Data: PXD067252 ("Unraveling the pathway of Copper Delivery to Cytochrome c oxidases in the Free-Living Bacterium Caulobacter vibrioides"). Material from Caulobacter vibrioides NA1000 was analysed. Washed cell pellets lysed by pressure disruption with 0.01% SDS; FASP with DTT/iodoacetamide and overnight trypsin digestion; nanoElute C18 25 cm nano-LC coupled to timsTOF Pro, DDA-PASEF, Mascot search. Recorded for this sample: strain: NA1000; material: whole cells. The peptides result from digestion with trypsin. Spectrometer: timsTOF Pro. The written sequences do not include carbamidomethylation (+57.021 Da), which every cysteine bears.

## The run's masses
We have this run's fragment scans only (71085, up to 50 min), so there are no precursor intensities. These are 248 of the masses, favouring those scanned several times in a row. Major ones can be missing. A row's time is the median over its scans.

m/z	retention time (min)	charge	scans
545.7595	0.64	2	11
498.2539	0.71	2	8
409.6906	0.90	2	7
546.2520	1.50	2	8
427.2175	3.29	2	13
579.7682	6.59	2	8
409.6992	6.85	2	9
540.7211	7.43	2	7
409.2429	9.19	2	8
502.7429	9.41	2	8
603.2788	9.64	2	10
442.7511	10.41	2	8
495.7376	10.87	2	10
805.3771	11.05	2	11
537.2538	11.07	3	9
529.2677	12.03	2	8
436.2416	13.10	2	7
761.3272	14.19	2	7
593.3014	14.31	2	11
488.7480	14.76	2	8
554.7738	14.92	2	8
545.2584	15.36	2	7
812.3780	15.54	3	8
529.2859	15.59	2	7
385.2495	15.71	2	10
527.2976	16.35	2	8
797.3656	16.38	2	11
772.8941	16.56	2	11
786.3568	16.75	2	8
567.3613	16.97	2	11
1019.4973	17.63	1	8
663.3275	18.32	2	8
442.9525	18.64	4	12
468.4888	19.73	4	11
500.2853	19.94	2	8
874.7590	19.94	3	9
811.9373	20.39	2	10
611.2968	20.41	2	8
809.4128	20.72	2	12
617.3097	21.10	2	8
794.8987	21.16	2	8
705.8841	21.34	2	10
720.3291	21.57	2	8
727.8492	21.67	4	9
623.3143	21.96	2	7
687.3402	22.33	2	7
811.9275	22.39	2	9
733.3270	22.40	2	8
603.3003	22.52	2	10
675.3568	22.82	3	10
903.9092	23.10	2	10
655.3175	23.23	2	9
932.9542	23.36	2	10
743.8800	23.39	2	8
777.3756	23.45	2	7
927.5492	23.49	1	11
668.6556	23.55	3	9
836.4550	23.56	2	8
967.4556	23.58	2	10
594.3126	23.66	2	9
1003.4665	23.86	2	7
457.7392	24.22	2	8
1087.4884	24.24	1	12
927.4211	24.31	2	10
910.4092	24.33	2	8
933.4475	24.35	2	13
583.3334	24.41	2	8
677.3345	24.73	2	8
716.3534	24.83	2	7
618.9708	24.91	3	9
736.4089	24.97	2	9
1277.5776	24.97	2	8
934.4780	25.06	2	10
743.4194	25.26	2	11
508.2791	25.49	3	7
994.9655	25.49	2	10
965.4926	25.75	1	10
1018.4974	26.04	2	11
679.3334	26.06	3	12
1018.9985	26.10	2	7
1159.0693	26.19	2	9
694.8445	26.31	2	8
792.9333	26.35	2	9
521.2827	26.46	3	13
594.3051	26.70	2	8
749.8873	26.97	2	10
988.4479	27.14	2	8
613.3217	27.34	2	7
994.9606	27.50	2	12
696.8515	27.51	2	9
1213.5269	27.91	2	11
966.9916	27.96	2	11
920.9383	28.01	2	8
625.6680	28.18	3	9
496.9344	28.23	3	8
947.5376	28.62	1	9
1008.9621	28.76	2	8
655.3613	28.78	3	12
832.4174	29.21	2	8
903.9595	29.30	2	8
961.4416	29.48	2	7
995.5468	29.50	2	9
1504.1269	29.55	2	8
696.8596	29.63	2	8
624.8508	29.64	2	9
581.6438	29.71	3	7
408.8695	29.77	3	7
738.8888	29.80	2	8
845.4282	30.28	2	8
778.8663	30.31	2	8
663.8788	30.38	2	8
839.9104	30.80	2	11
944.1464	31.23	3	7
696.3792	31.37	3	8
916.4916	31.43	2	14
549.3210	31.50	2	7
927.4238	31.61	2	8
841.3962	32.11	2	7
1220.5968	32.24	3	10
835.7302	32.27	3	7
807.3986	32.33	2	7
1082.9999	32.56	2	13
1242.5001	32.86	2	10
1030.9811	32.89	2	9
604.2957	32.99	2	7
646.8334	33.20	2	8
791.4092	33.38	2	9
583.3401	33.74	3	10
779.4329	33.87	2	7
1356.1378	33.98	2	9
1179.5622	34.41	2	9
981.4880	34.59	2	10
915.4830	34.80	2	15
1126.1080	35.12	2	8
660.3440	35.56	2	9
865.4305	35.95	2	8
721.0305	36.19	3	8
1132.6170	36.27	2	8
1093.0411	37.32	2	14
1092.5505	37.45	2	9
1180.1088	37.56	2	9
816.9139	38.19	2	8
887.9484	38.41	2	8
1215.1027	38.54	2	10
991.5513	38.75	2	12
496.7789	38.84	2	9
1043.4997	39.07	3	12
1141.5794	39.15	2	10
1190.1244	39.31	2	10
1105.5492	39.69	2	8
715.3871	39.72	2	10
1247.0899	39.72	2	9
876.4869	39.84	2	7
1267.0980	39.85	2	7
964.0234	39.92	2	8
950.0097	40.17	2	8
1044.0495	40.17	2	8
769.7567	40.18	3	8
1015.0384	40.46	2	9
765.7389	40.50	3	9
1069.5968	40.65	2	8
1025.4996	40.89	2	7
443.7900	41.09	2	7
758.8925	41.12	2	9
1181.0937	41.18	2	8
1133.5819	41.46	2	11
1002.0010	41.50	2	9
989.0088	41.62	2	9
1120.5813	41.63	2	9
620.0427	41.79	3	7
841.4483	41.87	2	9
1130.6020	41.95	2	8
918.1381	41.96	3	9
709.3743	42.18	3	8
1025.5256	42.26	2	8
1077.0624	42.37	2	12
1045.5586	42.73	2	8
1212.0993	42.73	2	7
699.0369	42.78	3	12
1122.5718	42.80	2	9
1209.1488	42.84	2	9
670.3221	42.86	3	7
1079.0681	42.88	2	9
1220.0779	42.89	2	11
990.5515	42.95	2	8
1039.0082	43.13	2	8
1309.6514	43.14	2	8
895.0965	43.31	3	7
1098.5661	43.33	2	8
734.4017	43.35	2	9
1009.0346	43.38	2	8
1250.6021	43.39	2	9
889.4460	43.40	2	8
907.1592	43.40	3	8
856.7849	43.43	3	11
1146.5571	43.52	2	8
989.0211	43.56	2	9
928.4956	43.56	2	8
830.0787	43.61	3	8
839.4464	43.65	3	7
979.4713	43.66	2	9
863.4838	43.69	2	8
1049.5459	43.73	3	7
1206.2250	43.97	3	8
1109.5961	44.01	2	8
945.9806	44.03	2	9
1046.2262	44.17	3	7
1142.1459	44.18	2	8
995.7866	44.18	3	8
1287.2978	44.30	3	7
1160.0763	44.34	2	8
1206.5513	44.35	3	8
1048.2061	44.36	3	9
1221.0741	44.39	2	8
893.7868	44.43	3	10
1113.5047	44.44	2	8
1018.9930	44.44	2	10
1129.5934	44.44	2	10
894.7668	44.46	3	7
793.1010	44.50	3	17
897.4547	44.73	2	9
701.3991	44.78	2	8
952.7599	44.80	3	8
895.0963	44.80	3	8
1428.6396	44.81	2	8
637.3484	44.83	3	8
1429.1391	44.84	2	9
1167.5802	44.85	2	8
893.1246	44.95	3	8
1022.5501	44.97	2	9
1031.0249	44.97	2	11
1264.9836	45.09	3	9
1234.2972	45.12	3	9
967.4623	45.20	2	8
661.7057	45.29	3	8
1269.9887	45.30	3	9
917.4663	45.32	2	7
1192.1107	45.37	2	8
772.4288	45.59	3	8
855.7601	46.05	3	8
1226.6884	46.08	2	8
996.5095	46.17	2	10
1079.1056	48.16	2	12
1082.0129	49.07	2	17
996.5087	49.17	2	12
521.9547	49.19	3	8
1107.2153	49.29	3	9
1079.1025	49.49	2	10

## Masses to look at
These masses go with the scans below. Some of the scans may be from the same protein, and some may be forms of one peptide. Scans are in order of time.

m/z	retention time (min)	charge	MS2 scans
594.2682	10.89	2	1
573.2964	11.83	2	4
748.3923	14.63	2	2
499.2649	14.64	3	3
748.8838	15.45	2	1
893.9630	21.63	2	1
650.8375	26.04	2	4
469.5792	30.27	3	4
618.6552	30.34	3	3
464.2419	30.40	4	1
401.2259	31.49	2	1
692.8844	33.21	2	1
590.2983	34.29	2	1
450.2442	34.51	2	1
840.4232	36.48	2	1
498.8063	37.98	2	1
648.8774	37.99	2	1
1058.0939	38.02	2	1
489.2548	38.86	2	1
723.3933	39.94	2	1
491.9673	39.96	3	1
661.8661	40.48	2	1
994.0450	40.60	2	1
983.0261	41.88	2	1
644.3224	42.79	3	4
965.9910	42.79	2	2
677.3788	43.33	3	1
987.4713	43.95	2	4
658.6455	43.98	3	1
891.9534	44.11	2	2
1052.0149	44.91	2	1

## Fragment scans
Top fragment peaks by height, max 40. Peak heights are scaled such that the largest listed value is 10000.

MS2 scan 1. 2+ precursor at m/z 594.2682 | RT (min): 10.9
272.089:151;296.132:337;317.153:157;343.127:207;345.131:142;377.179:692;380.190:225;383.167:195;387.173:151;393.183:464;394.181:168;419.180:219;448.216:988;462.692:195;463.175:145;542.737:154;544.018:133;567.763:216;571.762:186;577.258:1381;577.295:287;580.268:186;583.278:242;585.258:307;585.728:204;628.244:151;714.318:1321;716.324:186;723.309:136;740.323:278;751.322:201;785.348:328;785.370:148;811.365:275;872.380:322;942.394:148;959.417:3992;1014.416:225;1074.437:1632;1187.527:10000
Assignment: IDSSAHEASDR [99%]
Fragment ions: 377.179 y3; 383.167 int. SSAH; 393.183 y7++; 448.216 y4; 577.258 y5; 585.258 precursor-H2O++; 714.318 y6; 740.323 b7; 785.348 y7; 811.365 b8; 872.380 y8; 942.394 y9-NH3; 959.417 y9; 1074.437 y10; 1187.527 precursor

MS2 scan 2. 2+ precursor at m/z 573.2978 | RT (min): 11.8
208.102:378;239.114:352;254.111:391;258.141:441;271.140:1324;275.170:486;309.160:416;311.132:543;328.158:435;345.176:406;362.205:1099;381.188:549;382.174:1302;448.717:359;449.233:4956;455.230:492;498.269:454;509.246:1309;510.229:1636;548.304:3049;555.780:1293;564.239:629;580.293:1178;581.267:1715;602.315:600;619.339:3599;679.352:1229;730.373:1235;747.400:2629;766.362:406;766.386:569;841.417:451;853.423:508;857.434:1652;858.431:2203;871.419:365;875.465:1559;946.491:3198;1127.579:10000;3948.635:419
Assignment: QAAQQAVSSQK [99%]
Fragment ions: 254.111 b3-NH3; 258.141 y2-NH3; 271.140 b3; 275.170 y2; 345.176 y3-NH3; 362.205 y3; 381.188 b4-H2O; 382.174 b4-NH3; 449.233 y4; 509.246 b5-H2O; 510.229 b5-NH3; 548.304 y5; 580.293 b6-H2O; 581.267 b6-NH3; 602.315 y6-NH3; 619.339 y6; 679.352 b7-H2O; 730.373 y7-NH3; 747.400 y7; 766.386 b8-H2O; 853.423 b9-H2O; 857.434 y8-H2O; 858.431 y8-NH3; 871.419 b9; 875.465 y8; 946.491 y9

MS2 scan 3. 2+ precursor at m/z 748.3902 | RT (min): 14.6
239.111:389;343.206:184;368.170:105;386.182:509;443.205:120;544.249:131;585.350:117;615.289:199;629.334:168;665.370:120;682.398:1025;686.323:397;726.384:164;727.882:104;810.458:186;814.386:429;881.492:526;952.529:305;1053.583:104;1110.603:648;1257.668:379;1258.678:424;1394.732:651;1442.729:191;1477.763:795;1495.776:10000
Assignment: THFGTAAQPNKPAR [99%]
Fragment ions: 239.111 b2; 343.206 y3; 368.170 b3-H2O; 386.182 b3; 443.205 b4; 544.249 b5; 585.350 y5; 615.289 b6; 629.334 y12++; 665.370 y6-NH3; 682.398 y6; 686.323 b7; 810.458 y7; 814.386 b8; 881.492 y8; 952.529 y9; 1053.583 y10; 1110.603 y11; 1257.668 y12; 1258.678 y12 13C; 1394.732 y13; 1495.776 precursor

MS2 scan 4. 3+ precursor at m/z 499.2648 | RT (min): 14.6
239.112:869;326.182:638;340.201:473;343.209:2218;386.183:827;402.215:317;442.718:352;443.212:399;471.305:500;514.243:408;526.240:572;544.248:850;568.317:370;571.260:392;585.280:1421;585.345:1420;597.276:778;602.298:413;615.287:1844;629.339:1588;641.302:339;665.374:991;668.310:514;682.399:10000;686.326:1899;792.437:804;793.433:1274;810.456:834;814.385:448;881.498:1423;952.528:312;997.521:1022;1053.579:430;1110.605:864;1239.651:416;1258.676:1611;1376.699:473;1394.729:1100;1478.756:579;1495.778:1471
The same neutral mass as scan 3, in a different charge state and at about the same time. Recurring here: that scan's y6, y7, y8, y9, y10, y11, y12++ and y13.
Assignment: THFGTAAQPNKPAR [99%]
Fragment ions: 239.112 b2; 326.182 y3-NH3; 340.201 int. PNK; 343.209 y3; 386.183 b3; 471.305 y4; 526.240 b5-H2O; 544.248 b5; 568.317 y5-NH3; 585.345 y5; 597.276 b6-H2O; 615.287 b6; 629.339 y12++; 665.374 y6-NH3; 668.310 b7-H2O; 682.399 y6; 686.326 b7; 793.433 y7-NH3; 810.456 y7; 814.385 b8; 881.498 y8; 952.528 y9; 1053.579 y10; 1110.605 y11; 1239.651 y12-H2O; 1376.699 y13-H2O; 1394.729 y13; 1495.778 precursor

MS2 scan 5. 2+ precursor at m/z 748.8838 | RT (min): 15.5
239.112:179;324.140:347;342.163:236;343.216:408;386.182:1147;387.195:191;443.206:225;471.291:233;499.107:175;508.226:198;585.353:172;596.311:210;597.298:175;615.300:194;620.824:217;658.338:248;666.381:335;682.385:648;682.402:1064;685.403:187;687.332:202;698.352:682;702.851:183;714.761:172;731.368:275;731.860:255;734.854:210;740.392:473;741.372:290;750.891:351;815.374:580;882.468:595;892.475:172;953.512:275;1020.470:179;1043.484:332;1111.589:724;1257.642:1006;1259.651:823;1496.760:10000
Compared with scan 4, the neutral mass is about 0.98 Da heavier. Shared peaks include scan 4's b2, b3, b6, y5 and y6. Shifted by that mass: scan 4's b8 to 815.374, y8 to 882.468, y9 to 953.512, y11 to 1111.589.
Assignment: THFGTAAQ[+0.9840]PNKPAR [98%]
Fragment ions: 239.112 b2; 386.182 b3; 443.206 b4; 585.353 y5; 615.300 b6; 620.824 y12-H2O++; 682.402 y6; 698.352 y13++; 815.374 b8; 882.468 y8; 953.512 y9; 1111.589 y11; 1496.760 precursor

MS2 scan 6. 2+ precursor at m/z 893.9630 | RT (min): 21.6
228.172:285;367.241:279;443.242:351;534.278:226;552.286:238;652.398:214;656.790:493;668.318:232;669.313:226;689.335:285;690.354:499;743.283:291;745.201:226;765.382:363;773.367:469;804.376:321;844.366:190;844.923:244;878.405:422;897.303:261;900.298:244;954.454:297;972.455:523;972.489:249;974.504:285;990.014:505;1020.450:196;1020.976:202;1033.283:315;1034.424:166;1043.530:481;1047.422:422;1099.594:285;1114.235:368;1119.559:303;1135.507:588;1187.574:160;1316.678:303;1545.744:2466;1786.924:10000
Assignment: LKPLAEYPADHPNHGK [90%]
Fragment ions: 552.286 y5; 652.398 b6; 668.318 y12++; 689.335 y6; 773.367 y14++; 804.376 y7; 954.454 y9-H2O; 972.455 y9; 1135.507 y10; 1545.744 y14

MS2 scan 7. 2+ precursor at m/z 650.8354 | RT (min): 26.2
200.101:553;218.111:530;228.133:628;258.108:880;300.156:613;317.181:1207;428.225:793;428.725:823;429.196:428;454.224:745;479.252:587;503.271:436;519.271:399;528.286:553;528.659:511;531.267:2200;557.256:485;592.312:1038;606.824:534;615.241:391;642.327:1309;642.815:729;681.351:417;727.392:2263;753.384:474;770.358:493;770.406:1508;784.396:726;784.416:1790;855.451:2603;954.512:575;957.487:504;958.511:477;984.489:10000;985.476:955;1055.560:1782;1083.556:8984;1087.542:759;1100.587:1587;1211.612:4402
Assignment: GRPGYPVGAEVQA [99%]
Fragment ions: 200.101 y2-H2O; 218.111 y2; 228.133 int. VQ; 258.108 int. GAE; 300.156 y3-NH3; 317.181 y3; 428.225 b9++; 428.725 b9++ 13C; 429.196 y4-NH3; 503.271 a5; 531.267 b5; 557.256 y6-NH3; 642.327 precursor-NH3++; 727.392 b7; 753.384 y8-NH3; 770.406 y8; 784.416 b8; 855.451 b9; 984.489 b10; 1055.560 a11; 1083.556 b11; 1087.542 y11; 1211.612 b12

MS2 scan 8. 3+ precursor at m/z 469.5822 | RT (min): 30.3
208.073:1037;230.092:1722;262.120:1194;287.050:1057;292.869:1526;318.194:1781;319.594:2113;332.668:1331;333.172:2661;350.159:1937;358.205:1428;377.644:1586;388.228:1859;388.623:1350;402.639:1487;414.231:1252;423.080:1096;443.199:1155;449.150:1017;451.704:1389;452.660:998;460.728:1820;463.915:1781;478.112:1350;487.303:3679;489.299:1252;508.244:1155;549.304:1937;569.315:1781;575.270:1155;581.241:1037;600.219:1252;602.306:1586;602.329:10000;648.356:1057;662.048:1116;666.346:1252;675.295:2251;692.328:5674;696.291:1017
Assignment: DHRPWLDVAAAR [90%]
Fragment ions: 358.205 y7++; 388.228 y4; 460.728 b7++; 487.303 y5; 569.315 y10-NH3++; 602.329 y6; 675.295 b5-NH3; 692.328 b5

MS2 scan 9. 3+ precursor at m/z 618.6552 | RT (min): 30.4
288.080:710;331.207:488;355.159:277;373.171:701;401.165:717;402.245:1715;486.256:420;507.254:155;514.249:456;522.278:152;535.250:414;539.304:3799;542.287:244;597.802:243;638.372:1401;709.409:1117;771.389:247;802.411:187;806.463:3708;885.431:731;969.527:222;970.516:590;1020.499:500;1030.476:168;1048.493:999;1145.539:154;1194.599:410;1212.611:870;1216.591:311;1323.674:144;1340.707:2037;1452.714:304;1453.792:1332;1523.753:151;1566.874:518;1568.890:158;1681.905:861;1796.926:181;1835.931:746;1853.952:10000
Assignment: GDDLLKENYPAVHAVGR [99%]
Fragment ions: 288.080 b3; 331.207 y3; 373.171 a4; 401.165 b4; 402.245 y4; 486.256 a5; 514.249 b5; 522.278 y5-NH3; 535.250 int. KENY; 539.304 y5; 542.287 y10++; 597.802 y11-H2O++; 638.372 y6; 709.409 y7; 771.389 b7; 806.463 y8; 885.431 b8; 969.527 y9; 1020.499 a9; 1030.476 b9-H2O; 1048.493 b9; 1145.539 b10; 1194.599 y11-H2O; 1212.611 y11; 1216.591 b11; 1323.674 y12-NH3; 1340.707 y12; 1452.714 b13; 1453.792 y13; 1523.753 b14; 1566.874 y14; 1681.905 y15; 1796.926 y16; 1853.952 precursor

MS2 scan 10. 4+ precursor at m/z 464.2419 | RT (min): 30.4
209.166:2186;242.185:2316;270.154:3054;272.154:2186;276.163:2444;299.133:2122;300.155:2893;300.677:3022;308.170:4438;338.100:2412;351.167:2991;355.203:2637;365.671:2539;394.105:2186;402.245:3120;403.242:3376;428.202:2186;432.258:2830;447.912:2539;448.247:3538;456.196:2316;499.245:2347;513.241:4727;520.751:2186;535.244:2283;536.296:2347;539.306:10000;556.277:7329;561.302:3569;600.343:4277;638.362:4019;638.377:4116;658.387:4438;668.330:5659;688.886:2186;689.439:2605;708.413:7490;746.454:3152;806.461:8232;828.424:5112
The same neutral mass as scan 9, in a different charge state and at about the same time. The peaks in common include scan 9's y4, y5, y6 and y8.
Assignment: GDDLLKENYPAVHAVGR [90%]
Fragment ions: 270.154 y5++; 308.170 int. AVH; 355.203 y7++; 402.245 y4; 539.306 y5; 561.302 y15+++; 638.377 y6; 806.461 y8

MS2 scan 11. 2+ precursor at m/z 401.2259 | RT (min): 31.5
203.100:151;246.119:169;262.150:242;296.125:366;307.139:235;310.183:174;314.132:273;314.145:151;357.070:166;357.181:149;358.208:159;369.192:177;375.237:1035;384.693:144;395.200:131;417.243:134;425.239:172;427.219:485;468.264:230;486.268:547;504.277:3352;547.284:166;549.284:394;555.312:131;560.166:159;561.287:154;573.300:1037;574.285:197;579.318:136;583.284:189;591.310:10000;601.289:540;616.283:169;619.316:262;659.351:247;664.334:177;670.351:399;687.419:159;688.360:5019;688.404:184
Assignment: LPSELSR [99%]
Fragment ions: 262.150 y2; 296.125 int. PSE-H2O; 314.132 int. PSE; 358.208 y3-NH3; 375.237 y3; 427.219 b4; 486.268 y4-H2O; 504.277 y4; 573.300 y5-H2O; 574.285 y5-NH3; 591.310 y5; 670.351 y6-H2O; 688.360 y6

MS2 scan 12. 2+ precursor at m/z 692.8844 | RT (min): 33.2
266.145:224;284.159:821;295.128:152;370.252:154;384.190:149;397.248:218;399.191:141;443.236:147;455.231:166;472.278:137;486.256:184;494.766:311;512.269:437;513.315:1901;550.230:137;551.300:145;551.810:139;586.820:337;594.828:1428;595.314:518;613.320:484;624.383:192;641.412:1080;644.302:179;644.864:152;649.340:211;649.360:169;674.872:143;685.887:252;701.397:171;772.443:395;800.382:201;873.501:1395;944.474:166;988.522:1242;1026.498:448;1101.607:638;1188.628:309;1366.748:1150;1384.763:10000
Assignment: PVSIDTMKPAVAR [99%]
Fragment ions: 266.145 b3-H2O; 284.159 b3; 397.248 b4; 486.256 y9-NH3++; 494.766 y9++; 512.269 b5; 513.315 y5; 551.300 y10++; 594.828 y11++; 595.314 b6-H2O; 613.320 b6; 624.383 y6-NH3; 641.412 y6; 772.443 y7; 873.501 y8; 988.522 y9; 1101.607 y10; 1188.628 y11; 1384.763 precursor

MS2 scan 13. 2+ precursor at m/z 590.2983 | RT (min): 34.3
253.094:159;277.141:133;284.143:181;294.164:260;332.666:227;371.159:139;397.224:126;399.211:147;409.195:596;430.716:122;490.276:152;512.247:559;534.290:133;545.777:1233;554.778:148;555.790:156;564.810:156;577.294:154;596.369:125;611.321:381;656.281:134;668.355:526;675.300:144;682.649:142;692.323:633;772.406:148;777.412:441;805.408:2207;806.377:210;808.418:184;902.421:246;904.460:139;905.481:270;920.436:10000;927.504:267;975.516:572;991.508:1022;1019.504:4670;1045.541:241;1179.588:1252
Assignment: DHRPWLDVAA [99%]
Fragment ions: 253.094 b2; 397.224 int. PWL; 409.195 b3; 512.247 int. PWLD; 545.777 b9++; 611.321 int. PWLDV; 675.300 b5-NH3; 692.323 b5; 777.412 a6; 805.408 b6; 902.421 b7-H2O; 920.436 b7; 927.504 y8; 991.508 a8; 1019.504 b8; 1179.588 precursor

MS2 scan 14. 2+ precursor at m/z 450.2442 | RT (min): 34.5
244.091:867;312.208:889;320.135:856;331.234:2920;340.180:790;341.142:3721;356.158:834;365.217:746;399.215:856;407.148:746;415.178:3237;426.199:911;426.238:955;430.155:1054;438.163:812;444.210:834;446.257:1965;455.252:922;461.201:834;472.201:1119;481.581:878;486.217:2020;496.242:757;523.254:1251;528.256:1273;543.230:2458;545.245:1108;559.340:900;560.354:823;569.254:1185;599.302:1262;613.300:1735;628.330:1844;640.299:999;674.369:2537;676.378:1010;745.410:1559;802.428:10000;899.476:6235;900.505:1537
Assignment: PGADIDALK [99%]
Fragment ions: 244.091 int. GAD; 331.234 y3; 341.142 b4; 415.178 int. ADID; 446.257 y4; 559.340 y5; 569.254 b6; 640.299 b7; 674.369 y6; 745.410 y7; 802.428 y8; 899.476 precursor

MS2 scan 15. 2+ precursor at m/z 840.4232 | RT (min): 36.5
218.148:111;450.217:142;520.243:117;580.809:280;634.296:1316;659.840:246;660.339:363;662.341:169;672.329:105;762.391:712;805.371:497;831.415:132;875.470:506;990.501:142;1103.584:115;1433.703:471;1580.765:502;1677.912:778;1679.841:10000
Assignment: VFDTGGLDIKPSSGMR [99%]
Fragment ions: 520.243 b5; 580.809 y11++; 634.296 y6; 659.840 y13++; 660.339 y13++ 13C; 672.329 b7-H2O; 762.391 y7; 805.371 b8; 831.415 precursor-H2O++; 875.470 y8; 990.501 y9; 1103.584 y10; 1433.703 y14; 1580.765 y15; 1679.841 precursor

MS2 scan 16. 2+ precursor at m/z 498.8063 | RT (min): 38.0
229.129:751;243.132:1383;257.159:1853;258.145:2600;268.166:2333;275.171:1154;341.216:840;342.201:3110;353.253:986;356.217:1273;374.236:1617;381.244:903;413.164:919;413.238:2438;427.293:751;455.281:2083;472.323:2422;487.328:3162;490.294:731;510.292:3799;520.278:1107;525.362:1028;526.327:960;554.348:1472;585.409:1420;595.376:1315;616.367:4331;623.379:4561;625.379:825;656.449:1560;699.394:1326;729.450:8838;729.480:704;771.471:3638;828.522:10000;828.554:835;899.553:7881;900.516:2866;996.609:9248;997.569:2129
Assignment: PAVLELVQK [99%]
Fragment ions: 243.132 int. LE; 257.159 y2-H2O; 258.145 y2-NH3; 268.166 b3; 275.171 y2; 341.216 int. LVQ; 342.201 int. VLE; 353.253 a4; 356.217 y6-H2O++; 374.236 y3; 381.244 b4; 413.238 int. AVLE; 487.328 y4; 490.294 precursor-NH3++; 510.292 b5; 616.367 y5; 623.379 b6; 729.450 y6; 828.522 y7; 899.553 y8; 996.609 precursor

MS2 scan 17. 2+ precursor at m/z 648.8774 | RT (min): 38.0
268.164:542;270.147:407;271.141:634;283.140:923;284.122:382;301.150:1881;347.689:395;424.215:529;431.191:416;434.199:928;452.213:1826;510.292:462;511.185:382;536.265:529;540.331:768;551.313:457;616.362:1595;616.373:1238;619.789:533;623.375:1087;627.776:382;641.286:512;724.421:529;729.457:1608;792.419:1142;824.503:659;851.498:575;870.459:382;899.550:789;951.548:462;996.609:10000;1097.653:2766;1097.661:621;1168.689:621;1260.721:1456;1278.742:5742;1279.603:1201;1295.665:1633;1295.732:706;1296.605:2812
Against scan 16, the neutral mass is about 300.14 Da heavier. Shared peaks include that scan's y5, y6 and y8.
Assignment: QATPAVLELVQK [99%]
Fragment ions: 268.164 int. PAV; 283.140 b3-H2O; 284.122 b3-NH3; 301.150 b3; 452.213 b5-NH3; 510.292 int. PAVLE; 540.331 y10-H2O++; 616.362 y5; 623.375 int. PAVLEL; 729.457 y6; 792.419 b8-H2O; 899.550 y8; 996.609 y9; 1097.653 y10; 1168.689 y11

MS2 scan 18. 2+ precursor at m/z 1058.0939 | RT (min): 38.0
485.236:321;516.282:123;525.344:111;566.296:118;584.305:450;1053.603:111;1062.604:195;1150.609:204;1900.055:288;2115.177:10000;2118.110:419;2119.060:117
Assignment: KSPIVVEATQPSAVLSVAYR [60%]
Fragment ions: 525.344 b5; 1053.603 b10; 1062.604 y10; 1900.055 y18; 2115.177 precursor

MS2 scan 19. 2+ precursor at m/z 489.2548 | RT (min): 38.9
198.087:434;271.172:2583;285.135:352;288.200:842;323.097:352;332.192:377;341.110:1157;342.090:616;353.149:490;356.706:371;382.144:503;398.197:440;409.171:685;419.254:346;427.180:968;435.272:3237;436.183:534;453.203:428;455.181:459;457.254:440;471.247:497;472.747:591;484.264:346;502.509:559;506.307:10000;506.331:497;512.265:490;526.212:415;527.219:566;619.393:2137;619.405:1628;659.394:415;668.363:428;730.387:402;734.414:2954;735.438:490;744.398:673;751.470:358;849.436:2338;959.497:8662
Assignment: QDDLAFLR [99%]
Fragment ions: 271.172 y2-NH3; 288.200 y2; 341.110 b3-H2O; 342.090 b3-NH3; 435.272 y3; 455.181 b4-NH3; 506.307 y4; 526.212 b5-NH3; 619.393 y5; 734.414 y6; 849.436 y7

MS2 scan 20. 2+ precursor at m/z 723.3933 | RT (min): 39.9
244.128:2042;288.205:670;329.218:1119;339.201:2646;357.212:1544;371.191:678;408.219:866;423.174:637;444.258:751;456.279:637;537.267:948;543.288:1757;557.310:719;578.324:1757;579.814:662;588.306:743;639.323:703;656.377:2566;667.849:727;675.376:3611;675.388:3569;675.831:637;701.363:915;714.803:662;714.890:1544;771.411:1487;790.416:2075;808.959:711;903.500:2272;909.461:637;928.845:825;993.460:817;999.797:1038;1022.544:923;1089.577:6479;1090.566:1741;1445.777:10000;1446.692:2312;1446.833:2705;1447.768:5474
Assignment: DKIWLDPGIGFGK [99%]
Fragment ions: 244.128 b2; 329.218 a3; 339.201 b3-H2O; 357.212 b3; 408.219 y4; 543.288 b4; 578.324 y6; 656.377 b5; 675.388 y7; 714.890 precursor-NH3++; 771.411 b6; 790.416 y8; 903.500 y9; 1089.577 y10; 1445.777 precursor

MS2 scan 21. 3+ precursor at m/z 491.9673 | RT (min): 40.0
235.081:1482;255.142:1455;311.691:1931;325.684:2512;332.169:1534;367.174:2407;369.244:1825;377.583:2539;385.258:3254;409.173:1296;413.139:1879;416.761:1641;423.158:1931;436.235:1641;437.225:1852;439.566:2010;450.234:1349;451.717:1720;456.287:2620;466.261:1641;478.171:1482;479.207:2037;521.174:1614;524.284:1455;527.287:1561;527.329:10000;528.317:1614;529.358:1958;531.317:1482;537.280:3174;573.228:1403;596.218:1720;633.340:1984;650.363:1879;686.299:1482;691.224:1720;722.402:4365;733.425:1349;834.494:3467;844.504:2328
Assignment: TLAHNLALIAALPR [90%]
Fragment ions: 255.142 y2-NH3; 325.684 b6++; 385.258 y3; 456.287 y4; 527.329 y5; 537.280 b5; 633.340 b6-NH3; 650.363 b6; 834.494 b8

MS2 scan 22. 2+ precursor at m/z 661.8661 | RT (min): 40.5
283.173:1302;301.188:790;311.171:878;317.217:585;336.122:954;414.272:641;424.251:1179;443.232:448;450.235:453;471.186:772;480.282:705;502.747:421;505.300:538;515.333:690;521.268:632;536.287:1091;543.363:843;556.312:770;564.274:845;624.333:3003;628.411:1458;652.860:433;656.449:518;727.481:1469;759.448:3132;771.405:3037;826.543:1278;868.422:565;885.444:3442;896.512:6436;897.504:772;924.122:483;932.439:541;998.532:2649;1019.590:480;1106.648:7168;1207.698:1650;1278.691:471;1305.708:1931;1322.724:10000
Assignment: DTPIHMLNLIR [99%]
Fragment ions: 505.300 y8++; 515.333 y4; 564.274 b5; 628.411 y5; 652.860 precursor-H2O++; 759.448 y6; 896.512 y7; 1106.648 y9; 1207.698 y10; 1322.724 precursor

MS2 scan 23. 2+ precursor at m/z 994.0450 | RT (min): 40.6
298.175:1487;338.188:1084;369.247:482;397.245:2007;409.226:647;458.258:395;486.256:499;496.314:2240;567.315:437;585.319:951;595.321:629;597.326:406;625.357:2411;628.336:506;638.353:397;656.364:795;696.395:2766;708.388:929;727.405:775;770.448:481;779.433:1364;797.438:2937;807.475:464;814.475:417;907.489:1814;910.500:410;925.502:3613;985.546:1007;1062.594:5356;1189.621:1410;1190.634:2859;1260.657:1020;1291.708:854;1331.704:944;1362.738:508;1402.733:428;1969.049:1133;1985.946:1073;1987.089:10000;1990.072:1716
Assignment: SPIVVEATQPSAVLSVAYR [98%]
Fragment ions: 298.175 b3; 397.245 b4; 409.226 y3; 496.314 b5; 595.321 y5; 625.357 b6; 696.395 b7; 779.433 b8-H2O; 797.438 b8; 807.475 y7; 907.489 b9-H2O; 925.502 b9; 985.546 precursor-NH3++; 1062.594 y10; 1291.708 y12; 1362.738 y13; 1987.089 precursor
Probable co-eluting peptide: TAEALVAAAPDDQYALVLR/2 at m/z 994.03, with 486.256 b5; 656.364 b7; 727.405 b8; 1189.621 y10; 1260.657 y11; 1331.704 y12; 1402.733 y13

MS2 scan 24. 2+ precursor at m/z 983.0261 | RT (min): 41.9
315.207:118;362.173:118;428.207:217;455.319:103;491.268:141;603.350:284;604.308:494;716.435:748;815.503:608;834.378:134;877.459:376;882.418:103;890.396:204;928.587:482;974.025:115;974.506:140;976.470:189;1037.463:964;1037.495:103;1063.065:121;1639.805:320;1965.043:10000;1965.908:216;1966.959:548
Assignment: LVLKDFVIFGNDSEAAAR [90%]
Fragment ions: 362.173 int. DFV; 604.308 y6; 716.435 b6; 815.503 b7; 890.396 y9; 928.587 b8; 974.025 precursor-H2O++; 974.506 precursor-NH3++; 1037.463 y10; 1639.805 y15; 1965.043 precursor

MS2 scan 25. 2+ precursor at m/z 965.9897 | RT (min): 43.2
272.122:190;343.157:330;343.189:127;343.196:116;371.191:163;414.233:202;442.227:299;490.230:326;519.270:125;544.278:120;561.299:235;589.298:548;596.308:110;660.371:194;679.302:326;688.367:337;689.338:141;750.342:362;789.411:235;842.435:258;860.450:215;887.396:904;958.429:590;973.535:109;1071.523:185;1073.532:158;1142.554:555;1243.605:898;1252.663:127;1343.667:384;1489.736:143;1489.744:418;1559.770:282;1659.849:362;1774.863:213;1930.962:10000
Assignment: GVDVAFVTALAHACALCR [99%]
Fragment ions: 272.122 b3; 343.196 a4; 371.191 b4; 414.233 a5; 442.227 b5; 519.270 y4; 561.299 a6; 589.298 b6; 660.371 a7; 679.302 y5; 688.367 b7; 750.342 y6; 789.411 b8; 842.435 b9-H2O; 860.450 b9; 887.396 y7; 958.429 y8; 973.535 b10; 1071.523 y9; 1142.554 y10; 1243.605 y11; 1252.663 b13; 1489.744 y13; 1659.849 y15; 1774.863 y16; 1930.962 precursor

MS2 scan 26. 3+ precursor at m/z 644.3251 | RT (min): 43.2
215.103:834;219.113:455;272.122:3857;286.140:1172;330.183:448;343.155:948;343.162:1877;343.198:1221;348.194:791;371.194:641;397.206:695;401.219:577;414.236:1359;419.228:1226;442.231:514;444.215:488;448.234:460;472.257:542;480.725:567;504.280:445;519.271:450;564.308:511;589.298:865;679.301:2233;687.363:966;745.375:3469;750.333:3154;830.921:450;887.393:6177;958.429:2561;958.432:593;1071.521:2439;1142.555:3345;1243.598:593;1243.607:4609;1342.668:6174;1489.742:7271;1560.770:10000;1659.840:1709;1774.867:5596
The same neutral mass as scan 25, at another charge and at about the same time. The peaks in common include scan 25's y7, y8, y9, y10, y11, y13, y15 and y16.
Assignment: GVDVAFVTALAHACALCR [99%]
Fragment ions: 215.103 int. VD; 219.113 int. AF; 272.122 b3; 286.140 int. DVA; 330.183 int. FVT-H2O; 343.198 a4; 348.194 int. FVT; 371.194 b4; 414.236 a5; 419.228 int. AFVT; 442.231 b5; 448.234 y3; 519.271 y4; 589.298 b6; 679.301 y5; 745.375 y13++; 750.333 y6; 887.393 y7; 958.432 y8; 1071.521 y9; 1142.555 y10; 1243.607 y11; 1342.668 y12; 1489.742 y13; 1560.770 y14; 1659.840 y15; 1774.867 y16

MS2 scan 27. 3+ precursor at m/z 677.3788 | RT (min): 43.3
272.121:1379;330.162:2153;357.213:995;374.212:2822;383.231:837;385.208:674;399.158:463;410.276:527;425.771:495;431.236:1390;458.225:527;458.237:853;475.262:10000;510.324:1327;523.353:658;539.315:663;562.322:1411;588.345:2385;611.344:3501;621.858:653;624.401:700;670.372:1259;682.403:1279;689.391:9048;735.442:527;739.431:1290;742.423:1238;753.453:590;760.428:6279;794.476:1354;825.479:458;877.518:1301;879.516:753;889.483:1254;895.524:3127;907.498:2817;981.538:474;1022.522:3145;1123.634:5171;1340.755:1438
Assignment: AAELKPALTLDFATLTGAAR [99%]
Fragment ions: 272.121 b3; 357.213 a4; 374.212 y4; 383.231 int. PALT; 385.208 b4; 410.276 int. LKPA; 458.237 y5-NH3; 475.262 y5; 562.322 b11++; 588.345 y6; 611.344 int. PALTLD; 689.391 y7; 742.423 y8-H2O; 760.428 y8; 794.476 b8; 877.518 b9-H2O; 889.483 y9-H2O; 895.524 b9; 907.498 y9; 1022.522 y10; 1123.634 b11

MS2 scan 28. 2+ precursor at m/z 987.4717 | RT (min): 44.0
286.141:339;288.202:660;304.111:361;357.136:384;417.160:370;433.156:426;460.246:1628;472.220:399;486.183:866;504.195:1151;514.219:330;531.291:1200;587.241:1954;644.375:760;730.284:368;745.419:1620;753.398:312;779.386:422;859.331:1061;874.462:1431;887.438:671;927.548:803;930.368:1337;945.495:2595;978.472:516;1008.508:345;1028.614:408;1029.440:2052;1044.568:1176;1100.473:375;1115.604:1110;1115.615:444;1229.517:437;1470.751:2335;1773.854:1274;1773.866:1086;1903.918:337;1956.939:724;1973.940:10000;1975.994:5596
Assignment: AESESPEEAVAETLAGDLR [99%]
Fragment ions: 286.141 int. GDL; 288.202 y2; 304.111 int. SES; 417.160 b4; 433.156 int. ESES; 460.246 y4; 486.183 b5-H2O; 504.195 b5; 531.291 y5; 644.375 y6; 730.284 b7; 745.419 y7; 779.386 y15++; 859.331 b8; 874.462 y8; 887.438 y17++; 930.368 b9; 945.495 y9; 978.472 precursor-H2O++; 1029.440 b10; 1044.568 y10; 1100.473 b11; 1115.604 y11; 1229.517 b12; 1470.751 y14; 1773.854 y17; 1973.940 precursor

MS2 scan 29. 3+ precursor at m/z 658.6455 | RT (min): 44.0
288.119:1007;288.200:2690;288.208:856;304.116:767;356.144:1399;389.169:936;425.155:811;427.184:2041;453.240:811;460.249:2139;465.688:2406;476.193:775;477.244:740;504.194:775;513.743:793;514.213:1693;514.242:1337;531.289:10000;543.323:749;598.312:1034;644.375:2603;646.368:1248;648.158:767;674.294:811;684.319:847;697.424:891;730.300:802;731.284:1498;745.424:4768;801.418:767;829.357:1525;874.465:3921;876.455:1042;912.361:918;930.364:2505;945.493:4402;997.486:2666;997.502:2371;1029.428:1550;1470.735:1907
Same neutral mass as scan 28, at another charge and at about the same time. Recurring here: that scan's y2, y4, y5, y6, y7, y8, y9 and y14.
Assignment: AESESPEEAVAETLAGDLR [99%]
Fragment ions: 288.119 b3; 288.200 y2; 304.116 int. SES; 356.144 int. PEE; 427.184 int. PEEA; 460.249 y4; 504.194 b5; 531.289 y5; 644.375 y6; 730.300 b7; 745.424 y7; 874.465 y8; 912.361 b9-H2O; 930.364 b9; 945.493 y9; 1029.428 b10; 1470.735 y14

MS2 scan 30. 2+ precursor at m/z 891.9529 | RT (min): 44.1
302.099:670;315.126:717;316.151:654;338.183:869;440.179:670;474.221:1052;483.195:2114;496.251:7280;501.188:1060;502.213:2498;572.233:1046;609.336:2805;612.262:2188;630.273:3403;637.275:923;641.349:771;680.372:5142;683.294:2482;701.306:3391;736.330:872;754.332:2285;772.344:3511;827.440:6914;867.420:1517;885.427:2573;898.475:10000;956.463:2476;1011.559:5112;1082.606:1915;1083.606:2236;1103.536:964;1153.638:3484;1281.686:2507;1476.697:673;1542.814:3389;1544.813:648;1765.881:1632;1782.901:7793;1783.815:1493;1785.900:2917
Assignment: SLDGEQAALAFALGTYR [99%]
Fragment ions: 302.099 int. DGE; 316.151 b3; 338.183 y2; 474.221 a5; 496.251 y4; 502.213 b5; 609.336 y5; 612.262 b6-H2O; 630.273 b6; 641.349 y12++; 680.372 y6; 683.294 b7-H2O; 701.306 b7; 754.332 b8-H2O; 772.344 b8; 827.440 y7; 867.420 b9-H2O; 885.427 b9; 898.475 y8; 956.463 b10; 1011.559 y9; 1082.606 y10; 1083.606 y10 13C; 1103.536 b11; 1153.638 y11; 1281.686 y12; 1782.901 precursor

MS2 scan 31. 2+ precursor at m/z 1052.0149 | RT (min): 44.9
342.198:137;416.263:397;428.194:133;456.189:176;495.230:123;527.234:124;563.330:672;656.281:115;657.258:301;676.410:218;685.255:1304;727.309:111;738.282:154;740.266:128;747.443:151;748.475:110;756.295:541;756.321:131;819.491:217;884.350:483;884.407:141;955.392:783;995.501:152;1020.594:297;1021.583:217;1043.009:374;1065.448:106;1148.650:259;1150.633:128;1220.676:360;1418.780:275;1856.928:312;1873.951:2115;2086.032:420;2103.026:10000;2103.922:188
Assignment: NDPDGWAQAGATTAALFLQR [99%]
Fragment ions: 416.263 y3; 456.189 int. PDGW; 563.330 y4; 676.410 y5; 685.255 b6; 738.282 b7-H2O; 747.443 y6; 756.295 b7; 884.350 b8; 955.392 b9; 1020.594 y9; 1043.009 precursor-H2O++; 1065.448 b11-H2O; 1148.650 y11; 1418.780 y14; 1856.928 y18-NH3; 1873.951 y18; 2103.026 precursor

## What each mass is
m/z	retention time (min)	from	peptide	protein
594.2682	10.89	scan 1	IDSSAHEASDR	Dihydropteroate synthase (A0A0H3CCU6)
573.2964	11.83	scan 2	QAAQQAVSSQK	Outer membrane protein (A0A0H3C8M2)
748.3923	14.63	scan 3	THFGTAAQPNKPAR	Endoribonuclease L-PSP (A0A0H3C8R2)
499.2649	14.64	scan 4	THFGTAAQPNKPAR	Endoribonuclease L-PSP (A0A0H3C8R2)
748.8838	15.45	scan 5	THFGTAAQ[+0.9840]PNKPAR	Endoribonuclease L-PSP (A0A0H3C8R2)
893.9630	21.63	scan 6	LKPLAEYPADHPNHGK	DUF1330 domain-containing protein (A0A0H3CCJ9)
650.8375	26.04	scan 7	GRPGYPVGAEVQA	Leucyl aminopeptidase (A0A0H3CDR6)
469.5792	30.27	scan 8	DHRPWLDVAAAR	Tetratricopeptide repeat family protein (A0A0H3C4K3)
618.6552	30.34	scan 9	GDDLLKENYPAVHAVGR	Leucyl aminopeptidase (A0A0H3CDR6)
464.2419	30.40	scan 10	GDDLLKENYPAVHAVGR	Leucyl aminopeptidase (A0A0H3CDR6)
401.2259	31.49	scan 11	LPSELSR	Tetratricopeptide repeat family protein (A0A0H3C4K3)
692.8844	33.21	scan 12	PVSIDTMKPAVAR	Dihydropteroate synthase (A0A0H3CCU6)
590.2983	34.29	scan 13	DHRPWLDVAA	Tetratricopeptide repeat family protein (A0A0H3C4K3)
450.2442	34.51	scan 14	PGADIDALK	Outer membrane protein (A0A0H3C8M2)
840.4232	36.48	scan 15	VFDTGGLDIKPSSGMR	Leucyl aminopeptidase (A0A0H3CDR6)
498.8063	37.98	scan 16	PAVLELVQK	Outer membrane protein (A0A0H3C8M2)
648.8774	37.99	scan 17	QATPAVLELVQK	Outer membrane protein (A0A0H3C8M2)
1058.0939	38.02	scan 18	KSPIVVEATQPSAVLSVAYR (uncertain)	CC_0351, if the peptide is right
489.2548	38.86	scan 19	QDDLAFLR	Uncharacterized protein (A0A0H3C8P7)
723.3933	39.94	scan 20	DKIWLDPGIGFGK	Dihydropteroate synthase (A0A0H3CCU6)
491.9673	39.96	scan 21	TLAHNLALIAALPR	Dihydropteroate synthase (A0A0H3CCU6)
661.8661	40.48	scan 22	DTPIHMLNLIR	DUF1330 domain-containing protein (A0A0H3CCJ9)
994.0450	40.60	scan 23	SPIVVEATQPSAVLSVAYR	CC_0351
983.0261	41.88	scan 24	LVLKDFVIFGNDSEAAAR	Outer membrane protein (A0A0H3C8M2)
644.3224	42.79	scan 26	GVDVAFVTALAHACALCR	Leucyl aminopeptidase (A0A0H3CDR6)
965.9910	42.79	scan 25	GVDVAFVTALAHACALCR	Leucyl aminopeptidase (A0A0H3CDR6)
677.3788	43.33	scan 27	AAELKPALTLDFATLTGAAR	Leucyl aminopeptidase (A0A0H3CDR6)
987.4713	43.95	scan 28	AESESPEEAVAETLAGDLR	Tetratricopeptide repeat family protein (A0A0H3C4K3)
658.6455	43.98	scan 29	AESESPEEAVAETLAGDLR	Tetratricopeptide repeat family protein (A0A0H3C4K3)
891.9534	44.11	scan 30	SLDGEQAALAFALGTYR	Leucyl aminopeptidase (A0A0H3CDR6)
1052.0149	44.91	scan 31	NDPDGWAQAGATTAALFLQR	Leucyl aminopeptidase (A0A0H3CDR6)

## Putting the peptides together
- Scans 1, 12, 20 and 21: 4 peptides of Dihydropteroate synthase (CCNA_03332, A0A0H3CCU6). These scans cover residues 84-96, 173-199 and 220-230 of its 274 residues.
- Scans 2, 14, 16, 17 and 24: 5 peptides of Outer membrane protein (CCNA_01956, A0A0H3C8M2). These scans cover residues 59-69, 108-119, 125-142 and 224-232 of its 246 residues.
- Scans 6 and 22: 2 peptides of DUF1330 domain-containing protein (CCNA_03572, A0A0H3CCJ9). These scans cover residues 20-46 of its 143 residues.
- Scans 7, 9, 10, 15, 25, 26, 27, 30 and 31: 7 peptides of Leucyl aminopeptidase (CCNA_03032, A0A0H3CDR6). These scans cover residues 101-117, 136-153, 188-204, 235-250, 328-347, 401-420 and 440-452 of its 466 residues.
- Scans 8, 11, 13, 28 and 29: 4 peptides of Tetratricopeptide repeat family protein (CCNA_00141, A0A0H3C4K3). These scans cover residues 58-76, 153-159 and 221-232 of its 271 residues.